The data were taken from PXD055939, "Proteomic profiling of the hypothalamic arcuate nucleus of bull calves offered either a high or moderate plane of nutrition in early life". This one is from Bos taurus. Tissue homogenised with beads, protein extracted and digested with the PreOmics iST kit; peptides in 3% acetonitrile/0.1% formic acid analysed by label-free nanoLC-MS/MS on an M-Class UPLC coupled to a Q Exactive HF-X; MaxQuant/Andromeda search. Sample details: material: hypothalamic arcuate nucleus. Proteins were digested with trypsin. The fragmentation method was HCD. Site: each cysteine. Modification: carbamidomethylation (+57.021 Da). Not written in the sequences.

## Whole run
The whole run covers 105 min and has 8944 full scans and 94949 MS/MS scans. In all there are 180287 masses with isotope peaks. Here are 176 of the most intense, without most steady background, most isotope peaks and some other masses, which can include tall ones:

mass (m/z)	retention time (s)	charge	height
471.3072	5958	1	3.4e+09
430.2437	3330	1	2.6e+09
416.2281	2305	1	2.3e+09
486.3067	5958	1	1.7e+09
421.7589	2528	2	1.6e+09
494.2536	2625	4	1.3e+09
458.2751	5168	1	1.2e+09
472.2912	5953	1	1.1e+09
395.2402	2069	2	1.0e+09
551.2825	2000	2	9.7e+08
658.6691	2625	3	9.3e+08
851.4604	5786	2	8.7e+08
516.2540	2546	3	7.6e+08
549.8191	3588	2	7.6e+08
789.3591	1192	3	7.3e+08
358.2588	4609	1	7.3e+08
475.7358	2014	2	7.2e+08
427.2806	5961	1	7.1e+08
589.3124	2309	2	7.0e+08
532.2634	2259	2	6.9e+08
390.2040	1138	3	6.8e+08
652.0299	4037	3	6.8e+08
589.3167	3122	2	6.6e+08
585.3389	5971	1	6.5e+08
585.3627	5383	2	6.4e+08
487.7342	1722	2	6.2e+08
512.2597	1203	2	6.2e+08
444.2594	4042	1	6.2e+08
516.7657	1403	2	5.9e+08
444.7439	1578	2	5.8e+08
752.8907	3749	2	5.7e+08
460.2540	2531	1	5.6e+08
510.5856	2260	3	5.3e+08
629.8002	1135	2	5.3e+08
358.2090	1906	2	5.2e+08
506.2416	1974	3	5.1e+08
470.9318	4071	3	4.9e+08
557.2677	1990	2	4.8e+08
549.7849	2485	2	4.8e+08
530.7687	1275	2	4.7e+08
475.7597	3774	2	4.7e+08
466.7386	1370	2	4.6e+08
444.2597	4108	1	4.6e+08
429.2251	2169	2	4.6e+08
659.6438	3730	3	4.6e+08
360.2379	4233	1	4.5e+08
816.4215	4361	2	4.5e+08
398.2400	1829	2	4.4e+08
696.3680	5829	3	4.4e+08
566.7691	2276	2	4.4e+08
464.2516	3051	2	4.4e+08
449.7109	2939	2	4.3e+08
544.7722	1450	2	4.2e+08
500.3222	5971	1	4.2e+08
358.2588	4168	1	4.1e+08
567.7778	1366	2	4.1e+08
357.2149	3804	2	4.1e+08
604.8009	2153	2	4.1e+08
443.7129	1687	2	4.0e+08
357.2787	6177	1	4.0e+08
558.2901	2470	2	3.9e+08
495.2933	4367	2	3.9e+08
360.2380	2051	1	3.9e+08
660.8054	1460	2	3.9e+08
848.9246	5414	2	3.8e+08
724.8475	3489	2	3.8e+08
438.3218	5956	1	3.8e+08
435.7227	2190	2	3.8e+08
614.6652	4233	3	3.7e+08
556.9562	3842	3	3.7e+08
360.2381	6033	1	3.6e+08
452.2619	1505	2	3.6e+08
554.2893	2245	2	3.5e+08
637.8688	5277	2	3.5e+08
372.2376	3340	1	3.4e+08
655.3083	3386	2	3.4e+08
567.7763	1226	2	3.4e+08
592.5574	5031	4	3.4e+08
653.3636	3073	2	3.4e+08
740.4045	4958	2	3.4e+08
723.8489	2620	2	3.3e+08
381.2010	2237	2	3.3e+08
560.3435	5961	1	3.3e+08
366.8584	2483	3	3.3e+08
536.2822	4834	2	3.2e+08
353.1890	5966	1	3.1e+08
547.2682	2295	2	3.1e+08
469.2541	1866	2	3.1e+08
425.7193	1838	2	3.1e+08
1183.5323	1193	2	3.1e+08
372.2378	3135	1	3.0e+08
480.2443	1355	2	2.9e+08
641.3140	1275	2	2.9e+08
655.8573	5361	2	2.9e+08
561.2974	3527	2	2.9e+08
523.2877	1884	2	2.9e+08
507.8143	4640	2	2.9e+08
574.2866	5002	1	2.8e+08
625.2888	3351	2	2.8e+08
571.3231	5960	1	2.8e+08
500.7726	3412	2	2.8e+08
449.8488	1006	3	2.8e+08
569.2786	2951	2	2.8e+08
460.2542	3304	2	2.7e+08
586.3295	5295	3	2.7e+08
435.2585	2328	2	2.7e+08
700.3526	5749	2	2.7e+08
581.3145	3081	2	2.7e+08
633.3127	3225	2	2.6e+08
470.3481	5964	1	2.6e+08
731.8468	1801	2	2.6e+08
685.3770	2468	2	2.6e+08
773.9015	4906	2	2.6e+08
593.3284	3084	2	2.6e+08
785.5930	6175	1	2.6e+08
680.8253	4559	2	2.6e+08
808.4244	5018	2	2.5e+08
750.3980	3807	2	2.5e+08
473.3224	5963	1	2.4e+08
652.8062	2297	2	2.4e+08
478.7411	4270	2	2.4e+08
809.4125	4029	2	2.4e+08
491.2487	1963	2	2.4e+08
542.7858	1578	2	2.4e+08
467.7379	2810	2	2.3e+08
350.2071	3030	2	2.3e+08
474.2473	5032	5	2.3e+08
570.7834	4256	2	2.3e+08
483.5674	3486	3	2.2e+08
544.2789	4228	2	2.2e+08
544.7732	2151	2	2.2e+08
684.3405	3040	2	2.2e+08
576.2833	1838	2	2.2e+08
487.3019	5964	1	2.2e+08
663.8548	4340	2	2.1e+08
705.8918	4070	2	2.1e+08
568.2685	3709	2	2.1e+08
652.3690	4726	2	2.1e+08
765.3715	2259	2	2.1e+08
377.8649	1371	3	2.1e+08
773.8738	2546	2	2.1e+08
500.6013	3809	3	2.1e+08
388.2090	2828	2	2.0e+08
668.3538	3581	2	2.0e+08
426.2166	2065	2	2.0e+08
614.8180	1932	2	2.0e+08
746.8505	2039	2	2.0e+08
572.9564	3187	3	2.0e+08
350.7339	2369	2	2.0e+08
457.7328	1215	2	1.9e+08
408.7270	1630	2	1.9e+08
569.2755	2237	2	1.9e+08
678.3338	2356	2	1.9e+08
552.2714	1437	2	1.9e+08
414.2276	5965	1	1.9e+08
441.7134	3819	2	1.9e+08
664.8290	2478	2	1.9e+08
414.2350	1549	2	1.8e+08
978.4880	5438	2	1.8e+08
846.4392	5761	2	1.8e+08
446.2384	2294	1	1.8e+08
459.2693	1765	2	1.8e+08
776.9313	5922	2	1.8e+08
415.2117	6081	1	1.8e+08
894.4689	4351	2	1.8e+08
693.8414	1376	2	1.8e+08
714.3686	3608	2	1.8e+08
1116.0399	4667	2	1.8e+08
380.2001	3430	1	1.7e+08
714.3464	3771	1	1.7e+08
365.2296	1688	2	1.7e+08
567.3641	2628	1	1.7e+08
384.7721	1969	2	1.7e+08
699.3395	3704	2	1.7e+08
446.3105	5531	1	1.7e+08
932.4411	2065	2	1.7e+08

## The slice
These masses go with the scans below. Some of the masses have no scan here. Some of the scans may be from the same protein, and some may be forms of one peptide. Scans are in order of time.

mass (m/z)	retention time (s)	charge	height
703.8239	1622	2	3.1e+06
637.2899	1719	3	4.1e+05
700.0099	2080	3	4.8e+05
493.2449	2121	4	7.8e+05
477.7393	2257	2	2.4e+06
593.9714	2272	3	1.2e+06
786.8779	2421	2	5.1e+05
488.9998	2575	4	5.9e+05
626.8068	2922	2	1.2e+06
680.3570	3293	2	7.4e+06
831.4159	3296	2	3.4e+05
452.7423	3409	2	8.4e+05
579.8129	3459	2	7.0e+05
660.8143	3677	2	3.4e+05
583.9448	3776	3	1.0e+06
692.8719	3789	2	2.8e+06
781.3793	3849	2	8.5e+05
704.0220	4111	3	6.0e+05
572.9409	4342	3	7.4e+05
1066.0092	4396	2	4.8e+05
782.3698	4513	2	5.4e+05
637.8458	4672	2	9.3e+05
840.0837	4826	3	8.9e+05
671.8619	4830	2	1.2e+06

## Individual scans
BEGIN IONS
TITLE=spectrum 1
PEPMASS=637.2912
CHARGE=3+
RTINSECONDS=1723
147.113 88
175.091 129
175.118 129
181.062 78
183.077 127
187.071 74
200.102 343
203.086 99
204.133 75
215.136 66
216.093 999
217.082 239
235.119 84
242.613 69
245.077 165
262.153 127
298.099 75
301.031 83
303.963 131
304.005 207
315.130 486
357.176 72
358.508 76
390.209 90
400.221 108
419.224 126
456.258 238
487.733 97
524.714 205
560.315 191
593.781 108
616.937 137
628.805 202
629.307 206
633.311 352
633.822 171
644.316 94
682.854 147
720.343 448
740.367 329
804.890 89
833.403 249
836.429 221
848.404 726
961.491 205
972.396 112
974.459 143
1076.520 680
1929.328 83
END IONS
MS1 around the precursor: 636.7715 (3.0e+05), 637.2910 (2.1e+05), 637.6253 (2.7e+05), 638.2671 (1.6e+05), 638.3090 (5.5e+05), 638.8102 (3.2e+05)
Assignment: DEGEDVASRDPGPEPPSR [almost certain]
Interpreted peaks: y1 = 175.118; y2 = 262.153; y4 = 456.258; y8 = 836.429; y12^2+ = 633.311; y13^2+ = 682.854; y14^2+ = 740.367; y15^2+ = 804.890; y16^2+ = 833.403; b2 = 245.077; a2 = 217.082

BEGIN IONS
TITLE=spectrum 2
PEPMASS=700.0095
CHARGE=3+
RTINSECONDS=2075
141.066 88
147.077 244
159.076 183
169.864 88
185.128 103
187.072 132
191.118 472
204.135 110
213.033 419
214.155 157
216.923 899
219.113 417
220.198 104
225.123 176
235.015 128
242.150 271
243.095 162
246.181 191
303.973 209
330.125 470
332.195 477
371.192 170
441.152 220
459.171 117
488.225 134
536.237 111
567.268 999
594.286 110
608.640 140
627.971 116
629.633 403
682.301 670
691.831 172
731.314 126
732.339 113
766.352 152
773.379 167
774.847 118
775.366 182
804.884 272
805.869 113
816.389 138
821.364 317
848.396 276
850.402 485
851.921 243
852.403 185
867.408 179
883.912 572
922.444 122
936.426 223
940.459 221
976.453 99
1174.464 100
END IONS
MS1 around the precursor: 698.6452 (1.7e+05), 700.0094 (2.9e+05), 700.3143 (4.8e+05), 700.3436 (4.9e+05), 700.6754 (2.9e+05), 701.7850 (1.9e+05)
Assignment: AFLASPEHM(ox)NRPINGN(deam)GKQ [more likely than not]; AFLASPEHM(ox)NRPIN(deam)GNGKQ [less likely]
The doubt is over which residue is modified.
Interpreted peaks (best match): y1 = 147.077; y12^2+ = 691.831; y14^2+ = 804.884; y15^2+ = 848.396; y17^2+ = 940.459; b2 = 219.113; b3 = 332.195; b16^2+ = 883.912; a2 = 191.118

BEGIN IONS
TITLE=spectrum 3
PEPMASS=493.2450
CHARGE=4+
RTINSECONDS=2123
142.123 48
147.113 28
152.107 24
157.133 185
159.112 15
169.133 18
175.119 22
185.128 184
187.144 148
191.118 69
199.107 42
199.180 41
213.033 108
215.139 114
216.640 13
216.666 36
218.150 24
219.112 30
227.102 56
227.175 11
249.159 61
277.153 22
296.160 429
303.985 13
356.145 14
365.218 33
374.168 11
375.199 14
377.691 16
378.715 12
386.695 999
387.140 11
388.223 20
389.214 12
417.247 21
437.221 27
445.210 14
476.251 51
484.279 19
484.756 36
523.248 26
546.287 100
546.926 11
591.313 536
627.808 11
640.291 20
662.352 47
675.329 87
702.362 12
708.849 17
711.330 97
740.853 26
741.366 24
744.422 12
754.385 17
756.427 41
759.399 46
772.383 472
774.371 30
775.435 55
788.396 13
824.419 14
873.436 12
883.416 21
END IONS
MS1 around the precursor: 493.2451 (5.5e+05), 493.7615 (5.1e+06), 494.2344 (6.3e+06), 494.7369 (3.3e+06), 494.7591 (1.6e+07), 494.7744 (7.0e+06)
Assignment: AFLASPEHM(ox)NRPIN(deam)GNGK [less likely]; AFLASPEHM(ox)N(deam)RPINGNGK [less likely]
The doubt is over which residue is modified.
Interpreted peaks (best match): y1 = 147.113; y4 = 375.199; y11^2+ = 627.808; y13^2+ = 740.853; y14^3+ = 523.248; y15^3+ = 546.926; b2 = 219.112; y13-CH4SO^2+ = 708.849; b12-H2O^2+ = 675.329; a2 = 191.118

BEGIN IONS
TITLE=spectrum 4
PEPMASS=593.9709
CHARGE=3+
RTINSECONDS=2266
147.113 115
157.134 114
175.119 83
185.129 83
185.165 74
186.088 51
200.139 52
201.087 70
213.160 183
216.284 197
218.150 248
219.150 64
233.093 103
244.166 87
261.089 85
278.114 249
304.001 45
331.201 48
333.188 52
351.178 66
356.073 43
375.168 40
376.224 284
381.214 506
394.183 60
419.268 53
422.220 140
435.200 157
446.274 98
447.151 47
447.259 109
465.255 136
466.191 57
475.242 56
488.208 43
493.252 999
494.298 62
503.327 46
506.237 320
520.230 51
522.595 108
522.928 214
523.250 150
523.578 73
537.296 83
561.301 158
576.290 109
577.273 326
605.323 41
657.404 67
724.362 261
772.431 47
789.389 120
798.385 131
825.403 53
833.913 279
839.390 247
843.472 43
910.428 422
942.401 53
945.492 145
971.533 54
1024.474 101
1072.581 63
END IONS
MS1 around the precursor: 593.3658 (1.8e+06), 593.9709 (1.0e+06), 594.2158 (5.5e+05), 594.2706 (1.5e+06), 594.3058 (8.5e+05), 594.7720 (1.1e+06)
Assignment: IAEQEHTQADLQQLR [highly likely]
Interpreted peaks: y1 = 175.119; y5 = 657.404; y6 = 772.431; y7 = 843.472; y8 = 971.533; y9 = 1072.581; y10^2+ = 605.323; y13^2+ = 798.385; y14^2+ = 833.913; b2 = 185.129; y13-H2O^2+ = 789.389; y14-NH3^2+ = 825.403; a2 = 157.134
Another precursor seems to contribute: YNADYDLSAR [z=2] - b2 = 278.114; y3 = 333.188; y4 = 446.274; y5 = 561.301; y6 = 724.362; y7 = 839.390; y8 = 910.428; y9 = 1024.474

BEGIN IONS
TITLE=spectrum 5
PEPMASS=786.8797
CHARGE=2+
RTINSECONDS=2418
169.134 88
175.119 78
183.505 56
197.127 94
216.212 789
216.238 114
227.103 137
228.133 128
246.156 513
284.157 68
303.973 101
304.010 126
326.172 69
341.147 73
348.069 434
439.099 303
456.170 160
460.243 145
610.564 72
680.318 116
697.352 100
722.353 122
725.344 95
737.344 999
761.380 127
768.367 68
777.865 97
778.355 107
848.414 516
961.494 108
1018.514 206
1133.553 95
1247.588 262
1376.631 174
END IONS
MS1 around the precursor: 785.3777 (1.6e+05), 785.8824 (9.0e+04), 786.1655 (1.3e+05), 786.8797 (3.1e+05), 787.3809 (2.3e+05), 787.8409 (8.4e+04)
Assignment: VPEGGDGISATEVDAR [almost certain]
Interpreted peaks: y1 = 175.119; y2 = 246.156; y7 = 761.380; y8 = 848.414; y9 = 961.494; y10 = 1018.514; y11 = 1133.553; y13 = 1247.588; y14 = 1376.631; y15^2+ = 737.344; b2 = 197.127; b3 = 326.172; b8 = 725.344; a2 = 169.134; a8 = 697.352; precursor-H2O^2+ = 777.865; precursor-NH3^2+ = 778.355; internal PE = 227.103; internal PEGG = 341.147; internal PEGGD = 456.170

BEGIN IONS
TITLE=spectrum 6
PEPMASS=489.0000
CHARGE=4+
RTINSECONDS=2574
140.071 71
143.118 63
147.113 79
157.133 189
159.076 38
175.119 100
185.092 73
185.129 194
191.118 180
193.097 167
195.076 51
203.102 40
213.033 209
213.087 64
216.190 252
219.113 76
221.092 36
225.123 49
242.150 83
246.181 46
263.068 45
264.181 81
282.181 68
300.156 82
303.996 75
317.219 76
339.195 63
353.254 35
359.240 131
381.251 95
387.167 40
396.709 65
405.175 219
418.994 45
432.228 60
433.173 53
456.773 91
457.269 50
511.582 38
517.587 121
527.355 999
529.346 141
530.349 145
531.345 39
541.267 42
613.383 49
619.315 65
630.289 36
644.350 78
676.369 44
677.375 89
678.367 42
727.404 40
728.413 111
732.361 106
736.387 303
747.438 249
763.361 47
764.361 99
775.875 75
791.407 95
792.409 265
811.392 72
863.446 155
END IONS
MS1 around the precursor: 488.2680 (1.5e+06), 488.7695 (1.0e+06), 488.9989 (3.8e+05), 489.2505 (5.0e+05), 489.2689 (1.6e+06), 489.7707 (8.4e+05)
Assignment: AFLASPEHMNRPINGNGK [highly likely]
Interpreted peaks: y1 = 147.113; y11^2+ = 619.315; y13^2+ = 732.361; y14^2+ = 775.875; y14^3+ = 517.587; y15^2+ = 811.392; y15^3+ = 541.267; b2 = 219.113; a2 = 191.118
Another precursor seems to contribute: LADM(ox)GIAIR [z=2] - y1 = 175.119; b2 = 185.129; b3 = 300.156; y3 = 359.240; y5 = 529.346; y7 = 791.407

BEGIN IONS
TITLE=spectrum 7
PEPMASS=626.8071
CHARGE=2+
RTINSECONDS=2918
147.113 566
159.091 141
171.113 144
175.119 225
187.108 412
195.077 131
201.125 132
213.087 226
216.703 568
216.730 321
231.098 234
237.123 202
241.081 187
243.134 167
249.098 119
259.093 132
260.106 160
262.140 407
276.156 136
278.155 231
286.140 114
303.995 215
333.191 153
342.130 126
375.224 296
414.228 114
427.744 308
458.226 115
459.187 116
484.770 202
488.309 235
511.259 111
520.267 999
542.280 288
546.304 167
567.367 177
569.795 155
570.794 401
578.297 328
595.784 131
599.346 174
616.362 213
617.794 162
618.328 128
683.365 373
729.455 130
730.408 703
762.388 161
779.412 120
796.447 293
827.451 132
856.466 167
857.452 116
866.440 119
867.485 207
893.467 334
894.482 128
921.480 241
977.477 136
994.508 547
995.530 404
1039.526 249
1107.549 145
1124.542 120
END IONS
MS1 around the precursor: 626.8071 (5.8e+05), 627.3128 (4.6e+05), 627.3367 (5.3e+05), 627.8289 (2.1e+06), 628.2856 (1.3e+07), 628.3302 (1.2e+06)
Assignment: EETYNQLLDK [almost certain]
Interpreted peaks: y1 = 147.113; y2 = 262.140; y3 = 375.224; y4 = 488.309; y5 = 616.362; y6 = 730.408; y7 = 893.467; y8 = 994.508; b2 = 259.093; y5-NH3 = 599.346; b2-H2O = 241.081; b3-H2O = 342.130; a2 = 231.098; precursor-H2O^2+ = 617.794

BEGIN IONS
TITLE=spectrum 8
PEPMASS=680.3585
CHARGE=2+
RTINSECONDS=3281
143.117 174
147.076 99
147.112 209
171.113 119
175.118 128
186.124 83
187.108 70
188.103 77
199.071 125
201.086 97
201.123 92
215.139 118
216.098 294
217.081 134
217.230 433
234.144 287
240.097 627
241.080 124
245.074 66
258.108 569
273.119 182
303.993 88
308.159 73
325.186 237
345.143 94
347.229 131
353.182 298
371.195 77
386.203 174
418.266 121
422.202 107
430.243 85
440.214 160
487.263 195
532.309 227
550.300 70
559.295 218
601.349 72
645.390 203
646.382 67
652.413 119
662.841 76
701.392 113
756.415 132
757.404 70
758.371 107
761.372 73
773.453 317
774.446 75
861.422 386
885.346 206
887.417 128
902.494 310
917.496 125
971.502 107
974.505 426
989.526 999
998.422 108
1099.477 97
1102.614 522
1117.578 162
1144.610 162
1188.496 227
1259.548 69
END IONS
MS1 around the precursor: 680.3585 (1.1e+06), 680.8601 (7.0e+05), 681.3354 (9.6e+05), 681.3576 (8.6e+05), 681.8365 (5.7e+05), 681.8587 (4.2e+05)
Assignment: EQISEQLNALSK [almost certain]
Interpreted peaks: y1 = 147.112; y2 = 234.144; y3 = 347.229; y4 = 418.266; y5 = 532.309; y6 = 645.390; y7 = 773.453; y8 = 902.494; y9 = 989.526; y10 = 1102.614; b2 = 258.108; b3 = 371.195; b2-H2O = 240.097; b2-NH3 = 241.080; b3-H2O = 353.182; b4-H2O = 440.214; internal SE-H2O = 199.071; internal IS = 201.123; internal SE = 217.081; internal NALS = 386.203

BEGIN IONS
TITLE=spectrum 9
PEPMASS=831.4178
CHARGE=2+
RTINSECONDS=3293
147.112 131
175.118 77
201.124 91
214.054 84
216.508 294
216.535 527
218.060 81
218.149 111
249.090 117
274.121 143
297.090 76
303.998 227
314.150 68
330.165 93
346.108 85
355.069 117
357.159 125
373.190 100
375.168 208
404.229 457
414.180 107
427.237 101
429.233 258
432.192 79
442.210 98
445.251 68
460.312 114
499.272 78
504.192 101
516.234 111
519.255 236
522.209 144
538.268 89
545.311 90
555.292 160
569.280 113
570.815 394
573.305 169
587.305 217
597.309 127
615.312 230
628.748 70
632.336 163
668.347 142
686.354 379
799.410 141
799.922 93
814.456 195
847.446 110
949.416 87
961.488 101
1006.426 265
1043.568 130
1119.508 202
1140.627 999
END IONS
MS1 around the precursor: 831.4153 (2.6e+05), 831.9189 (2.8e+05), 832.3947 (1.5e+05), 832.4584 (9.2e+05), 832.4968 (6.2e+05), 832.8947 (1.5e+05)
Assignment: LCTM(ox)PPVGTDLNTVK [highly likely]
Interpreted peaks: y1 = 147.112; y8 = 847.446; y10 = 1043.568; y11 = 1140.627; y11^2+ = 570.815; b2 = 274.121; b3 = 375.168; b3-H2O = 357.159; b4-H2O = 504.192; precursor-CH4SO^2+ = 799.410; internal TDL = 330.165

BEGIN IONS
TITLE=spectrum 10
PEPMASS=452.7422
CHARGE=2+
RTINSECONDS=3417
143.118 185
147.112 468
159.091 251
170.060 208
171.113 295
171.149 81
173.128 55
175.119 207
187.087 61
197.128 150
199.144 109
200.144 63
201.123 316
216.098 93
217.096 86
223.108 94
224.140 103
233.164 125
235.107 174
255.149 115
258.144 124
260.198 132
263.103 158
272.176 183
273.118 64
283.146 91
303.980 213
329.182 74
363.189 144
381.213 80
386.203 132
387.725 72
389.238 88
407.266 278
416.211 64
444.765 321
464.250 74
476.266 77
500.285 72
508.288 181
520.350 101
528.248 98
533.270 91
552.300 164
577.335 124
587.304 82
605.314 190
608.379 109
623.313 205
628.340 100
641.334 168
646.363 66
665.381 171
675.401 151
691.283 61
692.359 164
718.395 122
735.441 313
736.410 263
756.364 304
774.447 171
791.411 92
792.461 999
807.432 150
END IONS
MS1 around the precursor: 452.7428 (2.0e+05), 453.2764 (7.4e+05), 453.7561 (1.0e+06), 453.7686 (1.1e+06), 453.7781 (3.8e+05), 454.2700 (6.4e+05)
Assignment: WIELTDK [highly likely]
Interpreted peaks: y1 = 147.112; y3 = 363.189; y4 = 476.266; y5 = 605.314; y6 = 718.395; y5-H2O = 587.304; a2 = 272.176; imm(W) = 159.091

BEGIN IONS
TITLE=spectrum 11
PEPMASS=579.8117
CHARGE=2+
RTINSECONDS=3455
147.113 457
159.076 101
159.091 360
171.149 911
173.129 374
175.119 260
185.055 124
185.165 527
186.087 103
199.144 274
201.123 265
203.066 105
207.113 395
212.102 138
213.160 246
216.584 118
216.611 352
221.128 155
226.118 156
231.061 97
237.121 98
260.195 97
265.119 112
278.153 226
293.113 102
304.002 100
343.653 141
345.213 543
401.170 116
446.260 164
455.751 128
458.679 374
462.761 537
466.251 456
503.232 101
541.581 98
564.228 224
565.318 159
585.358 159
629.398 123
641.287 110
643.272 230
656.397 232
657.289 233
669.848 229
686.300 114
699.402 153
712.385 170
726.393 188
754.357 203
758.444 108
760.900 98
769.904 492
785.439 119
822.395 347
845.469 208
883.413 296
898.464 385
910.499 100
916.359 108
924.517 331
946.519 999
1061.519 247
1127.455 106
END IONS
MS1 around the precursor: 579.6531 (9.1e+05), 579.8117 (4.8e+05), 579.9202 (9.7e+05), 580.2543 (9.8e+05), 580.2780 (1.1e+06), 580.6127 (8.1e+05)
Assignment: SFPQNPVELK [more likely than not]; TFPNNPVELK [less likely]
The evidence is split between these peptides.
Interpreted peaks (best match): y1 = 147.113; y2 = 260.195; y5 = 585.358; y6 = 699.402; y8 = 924.517; y8^2+ = 462.761; a2 = 207.113
Another precursor seems to contribute: IVTSEEVIIR [z=2] - y1 = 175.119; b2 = 213.160; y5 = 629.398; y6 = 758.444; y7 = 845.469; y8 = 946.519

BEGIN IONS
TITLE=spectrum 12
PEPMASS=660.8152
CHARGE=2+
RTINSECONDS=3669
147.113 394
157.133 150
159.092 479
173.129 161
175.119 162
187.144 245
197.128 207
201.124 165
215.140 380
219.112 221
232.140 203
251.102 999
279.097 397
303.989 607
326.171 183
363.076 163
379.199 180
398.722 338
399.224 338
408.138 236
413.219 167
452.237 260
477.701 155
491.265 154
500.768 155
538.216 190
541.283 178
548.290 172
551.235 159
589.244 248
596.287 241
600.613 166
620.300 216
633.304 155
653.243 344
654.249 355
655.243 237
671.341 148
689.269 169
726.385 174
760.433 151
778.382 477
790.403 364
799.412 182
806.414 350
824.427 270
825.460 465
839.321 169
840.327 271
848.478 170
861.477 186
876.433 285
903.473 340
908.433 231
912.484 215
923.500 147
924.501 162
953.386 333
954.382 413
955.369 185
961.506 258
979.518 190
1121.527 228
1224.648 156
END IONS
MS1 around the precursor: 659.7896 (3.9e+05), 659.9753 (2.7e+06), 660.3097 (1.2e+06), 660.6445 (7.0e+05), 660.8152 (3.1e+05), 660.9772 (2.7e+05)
Assignment: DYELQLM(ox)TYK with an M+1 precursor [more likely than not]
Interpreted peaks: y1 = 147.113; y5 = 671.341; y7 = 912.484; b2 = 279.097; b3 = 408.138; a2 = 251.102

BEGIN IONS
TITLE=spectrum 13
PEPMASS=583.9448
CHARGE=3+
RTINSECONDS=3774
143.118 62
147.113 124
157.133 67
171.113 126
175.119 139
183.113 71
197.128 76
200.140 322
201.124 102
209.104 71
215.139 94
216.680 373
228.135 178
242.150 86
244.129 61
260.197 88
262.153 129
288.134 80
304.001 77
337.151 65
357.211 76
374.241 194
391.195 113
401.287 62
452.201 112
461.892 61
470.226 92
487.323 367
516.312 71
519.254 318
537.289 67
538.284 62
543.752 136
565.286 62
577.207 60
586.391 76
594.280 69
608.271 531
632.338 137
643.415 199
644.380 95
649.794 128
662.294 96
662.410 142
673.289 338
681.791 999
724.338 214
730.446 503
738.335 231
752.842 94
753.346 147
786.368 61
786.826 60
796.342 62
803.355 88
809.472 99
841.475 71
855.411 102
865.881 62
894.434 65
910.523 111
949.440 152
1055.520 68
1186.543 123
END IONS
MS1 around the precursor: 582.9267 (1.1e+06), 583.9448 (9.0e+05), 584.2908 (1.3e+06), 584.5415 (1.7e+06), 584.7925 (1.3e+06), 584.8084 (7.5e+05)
Assignment: NLQAHYEDFLQESR [almost certain]
Interpreted peaks: y1 = 175.119; y2 = 262.153; y3 = 391.195; y4 = 519.254; y5 = 632.338; y7 = 894.434; y9 = 1186.543; b2 = 228.135; y12-H2O^2+ = 752.842; a2 = 200.140; y12-H2O^2+ 13C = 753.346
Another precursor seems to contribute: TREGNDLYHEM(ox)IESGVINLK [z=4] - y1 = 147.113; y2 = 260.197; y3 = 374.241; y4 = 487.323; y5 = 586.391; y6 = 643.415; b6 = 673.289; y7 = 730.446; b8 = 949.440

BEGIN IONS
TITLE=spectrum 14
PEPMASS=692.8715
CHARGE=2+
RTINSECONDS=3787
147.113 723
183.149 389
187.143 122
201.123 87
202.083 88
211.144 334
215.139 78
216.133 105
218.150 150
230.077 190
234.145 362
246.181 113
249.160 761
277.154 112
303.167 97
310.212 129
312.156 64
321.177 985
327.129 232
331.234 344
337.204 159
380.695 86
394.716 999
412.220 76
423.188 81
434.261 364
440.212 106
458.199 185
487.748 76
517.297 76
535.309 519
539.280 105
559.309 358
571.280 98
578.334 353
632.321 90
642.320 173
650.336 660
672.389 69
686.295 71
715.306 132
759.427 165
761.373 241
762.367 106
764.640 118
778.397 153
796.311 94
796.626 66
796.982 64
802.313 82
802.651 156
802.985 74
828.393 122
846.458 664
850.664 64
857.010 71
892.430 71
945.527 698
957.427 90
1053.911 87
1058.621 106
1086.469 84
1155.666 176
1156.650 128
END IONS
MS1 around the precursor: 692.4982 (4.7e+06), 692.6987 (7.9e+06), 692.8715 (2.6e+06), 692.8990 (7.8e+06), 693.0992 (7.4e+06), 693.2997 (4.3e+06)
Assignment: NDPIVSSLPTDVK [almost certain]
Interpreted peaks: y1 = 147.113; y2 = 246.181; y5 = 559.309; y6 = 672.389; y7 = 759.427; y8 = 846.458; y9 = 945.527; y10 = 1058.621; y11 = 1155.666; y11^2+ = 578.334; b2 = 230.077; b3 = 327.129; b4 = 440.212; b5 = 539.280; b4-NH3 = 423.188; a2 = 202.083; a4 = 412.220; internal PIV = 310.212

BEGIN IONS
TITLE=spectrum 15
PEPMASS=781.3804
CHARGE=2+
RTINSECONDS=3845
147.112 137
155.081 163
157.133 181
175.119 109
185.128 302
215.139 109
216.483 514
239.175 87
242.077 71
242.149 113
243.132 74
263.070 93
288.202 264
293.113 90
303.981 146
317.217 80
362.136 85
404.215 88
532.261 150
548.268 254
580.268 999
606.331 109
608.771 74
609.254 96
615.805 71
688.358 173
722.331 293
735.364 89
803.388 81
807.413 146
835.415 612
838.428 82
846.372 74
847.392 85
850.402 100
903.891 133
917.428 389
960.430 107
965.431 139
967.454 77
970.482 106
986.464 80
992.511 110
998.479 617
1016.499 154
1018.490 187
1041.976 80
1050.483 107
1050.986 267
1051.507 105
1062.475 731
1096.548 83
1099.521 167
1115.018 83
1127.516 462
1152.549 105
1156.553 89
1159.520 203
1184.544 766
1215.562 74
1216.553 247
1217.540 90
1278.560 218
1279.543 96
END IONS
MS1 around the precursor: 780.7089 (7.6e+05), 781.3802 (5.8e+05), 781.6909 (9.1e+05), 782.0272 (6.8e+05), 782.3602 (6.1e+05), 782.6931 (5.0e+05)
Assignment: ALVDM(ox)VNDGVEDLR [almost certain]
Interpreted peaks: y1 = 175.119; y2 = 288.202; y6 = 688.358; y7 = 803.388; y8 = 917.428; y9 = 1016.499; y11 = 1278.560; b2 = 185.128; b11 = 1159.520; y9-H2O = 998.479; a2 = 157.133; internal VDM(ox) = 362.136

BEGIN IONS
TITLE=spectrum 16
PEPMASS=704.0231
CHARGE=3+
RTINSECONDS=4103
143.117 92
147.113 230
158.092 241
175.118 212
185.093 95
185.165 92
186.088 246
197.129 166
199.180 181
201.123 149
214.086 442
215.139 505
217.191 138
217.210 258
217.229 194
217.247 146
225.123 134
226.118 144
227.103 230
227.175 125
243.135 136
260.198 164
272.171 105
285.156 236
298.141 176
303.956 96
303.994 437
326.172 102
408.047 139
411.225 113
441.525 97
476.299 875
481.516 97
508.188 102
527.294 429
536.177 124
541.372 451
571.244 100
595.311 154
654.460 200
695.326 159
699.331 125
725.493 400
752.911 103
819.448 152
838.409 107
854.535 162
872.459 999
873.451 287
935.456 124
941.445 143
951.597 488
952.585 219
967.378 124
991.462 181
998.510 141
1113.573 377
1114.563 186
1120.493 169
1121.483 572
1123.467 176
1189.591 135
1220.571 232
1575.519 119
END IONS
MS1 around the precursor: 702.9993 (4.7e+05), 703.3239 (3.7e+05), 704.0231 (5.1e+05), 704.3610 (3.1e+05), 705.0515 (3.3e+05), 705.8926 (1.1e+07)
Assignment: ELESM(ox)HQGGSSPEALPALLK [highly likely]
Interpreted peaks: y1 = 147.113; y2 = 260.198; y5 = 541.372; y6 = 654.460; y7 = 725.493; y8 = 854.535; y9 = 951.597; y9^2+ = 476.299; y15^2+ = 752.911; b2 = 243.135; b2-H2O = 225.123; a2 = 215.139; internal PEA = 298.141; internal PEAL = 411.225

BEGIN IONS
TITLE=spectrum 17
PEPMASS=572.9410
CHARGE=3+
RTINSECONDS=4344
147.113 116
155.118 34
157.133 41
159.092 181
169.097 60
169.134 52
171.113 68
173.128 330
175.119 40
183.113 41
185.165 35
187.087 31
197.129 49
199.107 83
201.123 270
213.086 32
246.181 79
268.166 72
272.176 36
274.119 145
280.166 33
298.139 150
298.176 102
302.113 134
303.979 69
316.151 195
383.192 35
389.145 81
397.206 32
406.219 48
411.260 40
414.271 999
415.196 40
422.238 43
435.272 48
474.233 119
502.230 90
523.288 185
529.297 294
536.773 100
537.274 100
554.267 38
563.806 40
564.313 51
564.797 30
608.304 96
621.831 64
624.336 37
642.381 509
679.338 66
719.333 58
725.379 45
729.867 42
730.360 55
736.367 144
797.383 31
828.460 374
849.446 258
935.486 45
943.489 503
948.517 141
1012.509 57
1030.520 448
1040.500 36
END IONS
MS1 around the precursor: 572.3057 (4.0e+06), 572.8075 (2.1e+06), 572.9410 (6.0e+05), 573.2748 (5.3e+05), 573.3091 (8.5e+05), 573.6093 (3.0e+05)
Assignment: EETDGLHEELEFIR [highly likely]
Interpreted peaks: y1 = 175.119; y3 = 435.272; y4 = 564.313; y7 = 935.486; y8^2+ = 536.773; y10^2+ = 621.831; y11^2+ = 679.338; y12^2+ = 729.867; y8^2+ 13C = 537.274

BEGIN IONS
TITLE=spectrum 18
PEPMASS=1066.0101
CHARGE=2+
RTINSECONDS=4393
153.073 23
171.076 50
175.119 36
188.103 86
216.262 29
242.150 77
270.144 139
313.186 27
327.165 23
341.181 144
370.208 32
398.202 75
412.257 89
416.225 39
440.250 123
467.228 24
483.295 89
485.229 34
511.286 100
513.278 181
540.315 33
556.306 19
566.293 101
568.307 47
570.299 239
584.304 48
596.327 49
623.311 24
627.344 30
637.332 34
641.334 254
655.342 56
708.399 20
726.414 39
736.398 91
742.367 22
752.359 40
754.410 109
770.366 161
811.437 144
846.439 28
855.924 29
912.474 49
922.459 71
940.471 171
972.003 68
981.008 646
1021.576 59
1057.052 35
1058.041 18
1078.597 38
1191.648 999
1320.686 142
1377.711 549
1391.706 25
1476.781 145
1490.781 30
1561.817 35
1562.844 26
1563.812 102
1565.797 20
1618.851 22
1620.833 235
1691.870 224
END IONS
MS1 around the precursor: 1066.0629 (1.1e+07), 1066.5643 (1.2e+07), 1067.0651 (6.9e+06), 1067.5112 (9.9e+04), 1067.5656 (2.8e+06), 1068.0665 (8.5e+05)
Assignment: SGVYM(ox)EAQQNTIGVDFTVR [less likely]; M(ox)RVFGDTSGHSHFRHSTR [less likely]
The evidence is split between these peptides.
Interpreted peaks (best match): y1 = 175.119; y5 = 637.332; y6 = 736.398; y12 = 1377.711

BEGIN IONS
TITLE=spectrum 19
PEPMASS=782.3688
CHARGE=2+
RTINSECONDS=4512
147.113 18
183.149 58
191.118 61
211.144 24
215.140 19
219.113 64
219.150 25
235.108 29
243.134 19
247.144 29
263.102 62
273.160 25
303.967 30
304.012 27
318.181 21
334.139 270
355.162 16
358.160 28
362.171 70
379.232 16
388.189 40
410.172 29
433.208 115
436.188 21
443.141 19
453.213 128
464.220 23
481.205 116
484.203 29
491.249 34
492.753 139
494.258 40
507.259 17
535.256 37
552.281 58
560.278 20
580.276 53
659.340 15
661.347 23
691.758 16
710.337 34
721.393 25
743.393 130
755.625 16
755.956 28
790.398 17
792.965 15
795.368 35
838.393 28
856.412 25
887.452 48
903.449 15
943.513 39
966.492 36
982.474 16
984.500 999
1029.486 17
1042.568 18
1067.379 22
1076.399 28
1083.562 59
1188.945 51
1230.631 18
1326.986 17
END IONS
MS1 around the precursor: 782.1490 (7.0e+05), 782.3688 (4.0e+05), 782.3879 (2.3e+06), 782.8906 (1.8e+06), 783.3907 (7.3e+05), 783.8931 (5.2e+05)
Assignment: LEDLCSWVGQAER with an M+1 precursor [about even]
Interpreted peaks: y5 = 560.278; y6 = 659.340; b2 = 243.134; b3 = 358.160; a2 = 215.140

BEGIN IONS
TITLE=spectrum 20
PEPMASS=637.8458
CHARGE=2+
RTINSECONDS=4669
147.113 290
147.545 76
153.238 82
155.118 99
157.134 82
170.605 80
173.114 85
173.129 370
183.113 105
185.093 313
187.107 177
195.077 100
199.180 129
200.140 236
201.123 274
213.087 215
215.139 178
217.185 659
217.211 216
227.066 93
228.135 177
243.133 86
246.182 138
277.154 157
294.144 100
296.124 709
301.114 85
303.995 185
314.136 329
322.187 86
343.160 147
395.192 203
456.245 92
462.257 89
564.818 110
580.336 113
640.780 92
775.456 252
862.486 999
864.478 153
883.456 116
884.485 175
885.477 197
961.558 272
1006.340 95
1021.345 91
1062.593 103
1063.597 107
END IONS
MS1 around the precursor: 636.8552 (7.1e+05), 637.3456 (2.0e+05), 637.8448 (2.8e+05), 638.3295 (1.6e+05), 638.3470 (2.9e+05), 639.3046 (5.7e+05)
Assignment: DPTVSSLLTDVK [almost certain]
Interpreted peaks: y1 = 147.113; y2 = 246.182; y4 = 462.257; y7 = 775.456; y8 = 862.486; y9 = 961.558; y11^2+ = 580.336; b2 = 213.087; b3 = 314.136; b2-H2O = 195.077; b3-H2O = 296.124; b4-H2O = 395.192; a2 = 185.093; internal TV-CO = 173.129; internal TV-H2O = 183.113; internal VS = 187.107; internal TV = 201.123; internal LT = 215.139

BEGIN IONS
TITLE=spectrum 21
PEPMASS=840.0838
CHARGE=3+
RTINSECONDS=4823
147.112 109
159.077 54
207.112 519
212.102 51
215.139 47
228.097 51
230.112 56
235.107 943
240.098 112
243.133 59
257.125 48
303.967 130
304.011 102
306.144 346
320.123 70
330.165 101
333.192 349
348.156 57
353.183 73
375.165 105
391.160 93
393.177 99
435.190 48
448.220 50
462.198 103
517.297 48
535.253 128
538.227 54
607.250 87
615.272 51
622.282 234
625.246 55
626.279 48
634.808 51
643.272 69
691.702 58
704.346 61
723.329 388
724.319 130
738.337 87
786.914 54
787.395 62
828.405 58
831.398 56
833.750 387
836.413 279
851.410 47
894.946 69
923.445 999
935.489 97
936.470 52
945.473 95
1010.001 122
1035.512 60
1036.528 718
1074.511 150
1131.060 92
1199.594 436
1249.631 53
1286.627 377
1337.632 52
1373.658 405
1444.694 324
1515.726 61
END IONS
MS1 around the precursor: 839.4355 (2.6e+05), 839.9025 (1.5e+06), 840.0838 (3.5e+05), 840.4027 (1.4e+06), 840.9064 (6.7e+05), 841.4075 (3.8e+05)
Assignment: QQLEETSEIRSDVEQLDQEIK with an M+1 precursor [highly likely]
Interpreted peaks: y1 = 147.112; y4 = 517.297; y13^2+ = 786.914; y15^2+ = 894.946; y16^2+ = 945.473; y17^2+ = 1010.001; y18^2+ = 1074.511; y19^2+ = 1131.060; b2 = 257.125; b13 = 1515.726; y16-H2O^2+ = 936.470; b2-NH3 = 240.098; b3-NH3 = 353.183; precursor-H2O^3+ = 833.750; internal SEI = 330.165

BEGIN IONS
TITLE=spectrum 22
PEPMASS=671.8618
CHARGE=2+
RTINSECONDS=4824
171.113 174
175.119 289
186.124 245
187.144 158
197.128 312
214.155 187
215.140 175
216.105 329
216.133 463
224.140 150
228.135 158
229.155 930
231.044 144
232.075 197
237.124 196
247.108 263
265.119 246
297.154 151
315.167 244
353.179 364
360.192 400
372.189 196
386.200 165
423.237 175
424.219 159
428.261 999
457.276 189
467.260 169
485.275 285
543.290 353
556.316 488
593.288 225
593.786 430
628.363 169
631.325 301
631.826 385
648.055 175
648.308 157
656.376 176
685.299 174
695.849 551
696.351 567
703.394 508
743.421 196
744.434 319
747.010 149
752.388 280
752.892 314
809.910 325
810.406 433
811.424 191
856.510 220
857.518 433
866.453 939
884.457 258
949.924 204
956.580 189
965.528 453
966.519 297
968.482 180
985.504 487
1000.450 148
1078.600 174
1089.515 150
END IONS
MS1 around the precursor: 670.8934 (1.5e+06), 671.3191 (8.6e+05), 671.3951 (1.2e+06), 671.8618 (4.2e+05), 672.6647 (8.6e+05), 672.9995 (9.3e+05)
Assignment: YTIVYFPVQGR [almost certain]
Interpreted peaks: y1 = 175.119; y5 = 556.316; y6 = 703.394; y7 = 866.453; y8 = 965.528; y9 = 1078.600; b2 = 265.119; b7 = 884.457; b2-H2O = 247.108; b3-H2O = 360.192; a2 = 237.124

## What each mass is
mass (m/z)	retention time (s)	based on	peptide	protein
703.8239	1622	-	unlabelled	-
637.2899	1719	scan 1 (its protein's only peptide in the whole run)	DEGEDVASRDPGPEPPSR	P3H3 (rests on one peptide)
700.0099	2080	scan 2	AFLASPEHM(ox)NRPINGN(deam)GKQ (uncertain)	GSTP1, if the peptide is right
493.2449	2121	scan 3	AFLASPEHM(ox)NRPIN(deam)GNGK (only a guess)	GSTP1, if the peptide is right
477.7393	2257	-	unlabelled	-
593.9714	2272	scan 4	IAEQEHTQADLQQLR	MACF1
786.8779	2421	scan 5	VPEGGDGISATEVDAR	MACF1
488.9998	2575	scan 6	AFLASPEHMNRPINGNGK	GSTP1
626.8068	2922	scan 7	EETYNQLLDK	MACF1
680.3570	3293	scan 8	EQISEQLNALSK	MACF1
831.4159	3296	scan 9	LCTM(ox)PPVGTDLNTVK	MACF1
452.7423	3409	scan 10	WIELTDK	MACF1
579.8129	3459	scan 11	SFPQNPVELK (uncertain)	MACF1, if the peptide is right
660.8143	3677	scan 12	DYELQLM(ox)TYK with an M+1 precursor (uncertain)	MACF1, if the peptide is right
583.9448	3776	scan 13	NLQAHYEDFLQESR	MACF1
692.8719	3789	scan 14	NDPIVSSLPTDVK	Glutathione-dependent dehydroascorbate reductase (E1BJ08)
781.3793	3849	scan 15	ALVDM(ox)VNDGVEDLR	GSTP1
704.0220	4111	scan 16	ELESM(ox)HQGGSSPEALPALLK	MACF1
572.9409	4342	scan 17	EETDGLHEELEFIR	MACF1
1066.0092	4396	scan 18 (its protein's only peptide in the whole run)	SGVYM(ox)EAQQNTIGVDFTVR (only a guess)	RAB19, if the peptide is right (rests on one peptide)
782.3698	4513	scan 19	LEDLCSWVGQAER with an M+1 precursor (only a guess)	MACF1, if the peptide is right
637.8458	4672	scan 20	DPTVSSLLTDVK	Glutathione-dependent dehydroascorbate reductase (E1BJ08)
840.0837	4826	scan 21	QQLEETSEIRSDVEQLDQEIK with an M+1 precursor	MACF1
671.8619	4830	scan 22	YTIVYFPVQGR	GSTP1

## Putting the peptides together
- Scans 4, 5, 7, 8, 9, 10, 13, 16, 17 and 21: 10 peptides of Microtubule actin crosslinking factor 1 (MACF1, A0AAA9T0L5). These scans cover residues 332-347, 1024-1037, 1123-1137, 1537-1548, 3901-3920, 4666-4672, 4723-4743, 6155-6168, 6239-6253 and 6489-6498 of its 7557 residues. Scans 11, 12 and 19 may belong here too.
- Scans 6, 15 and 22: 3 peptides of Glutathione S-transferase P (GSTP1, P28801). These scans cover residues 4-14, 88-101 and 192-209 of its 210 residues. Scans 2 and 3 may belong here too.
- Scans 14 and 20: 2 peptides of Glutathione-dependent dehydroascorbate reductase (LOC785216, E1BJ08). These scans cover residues 311-323 and 540-551 of its 572 residues.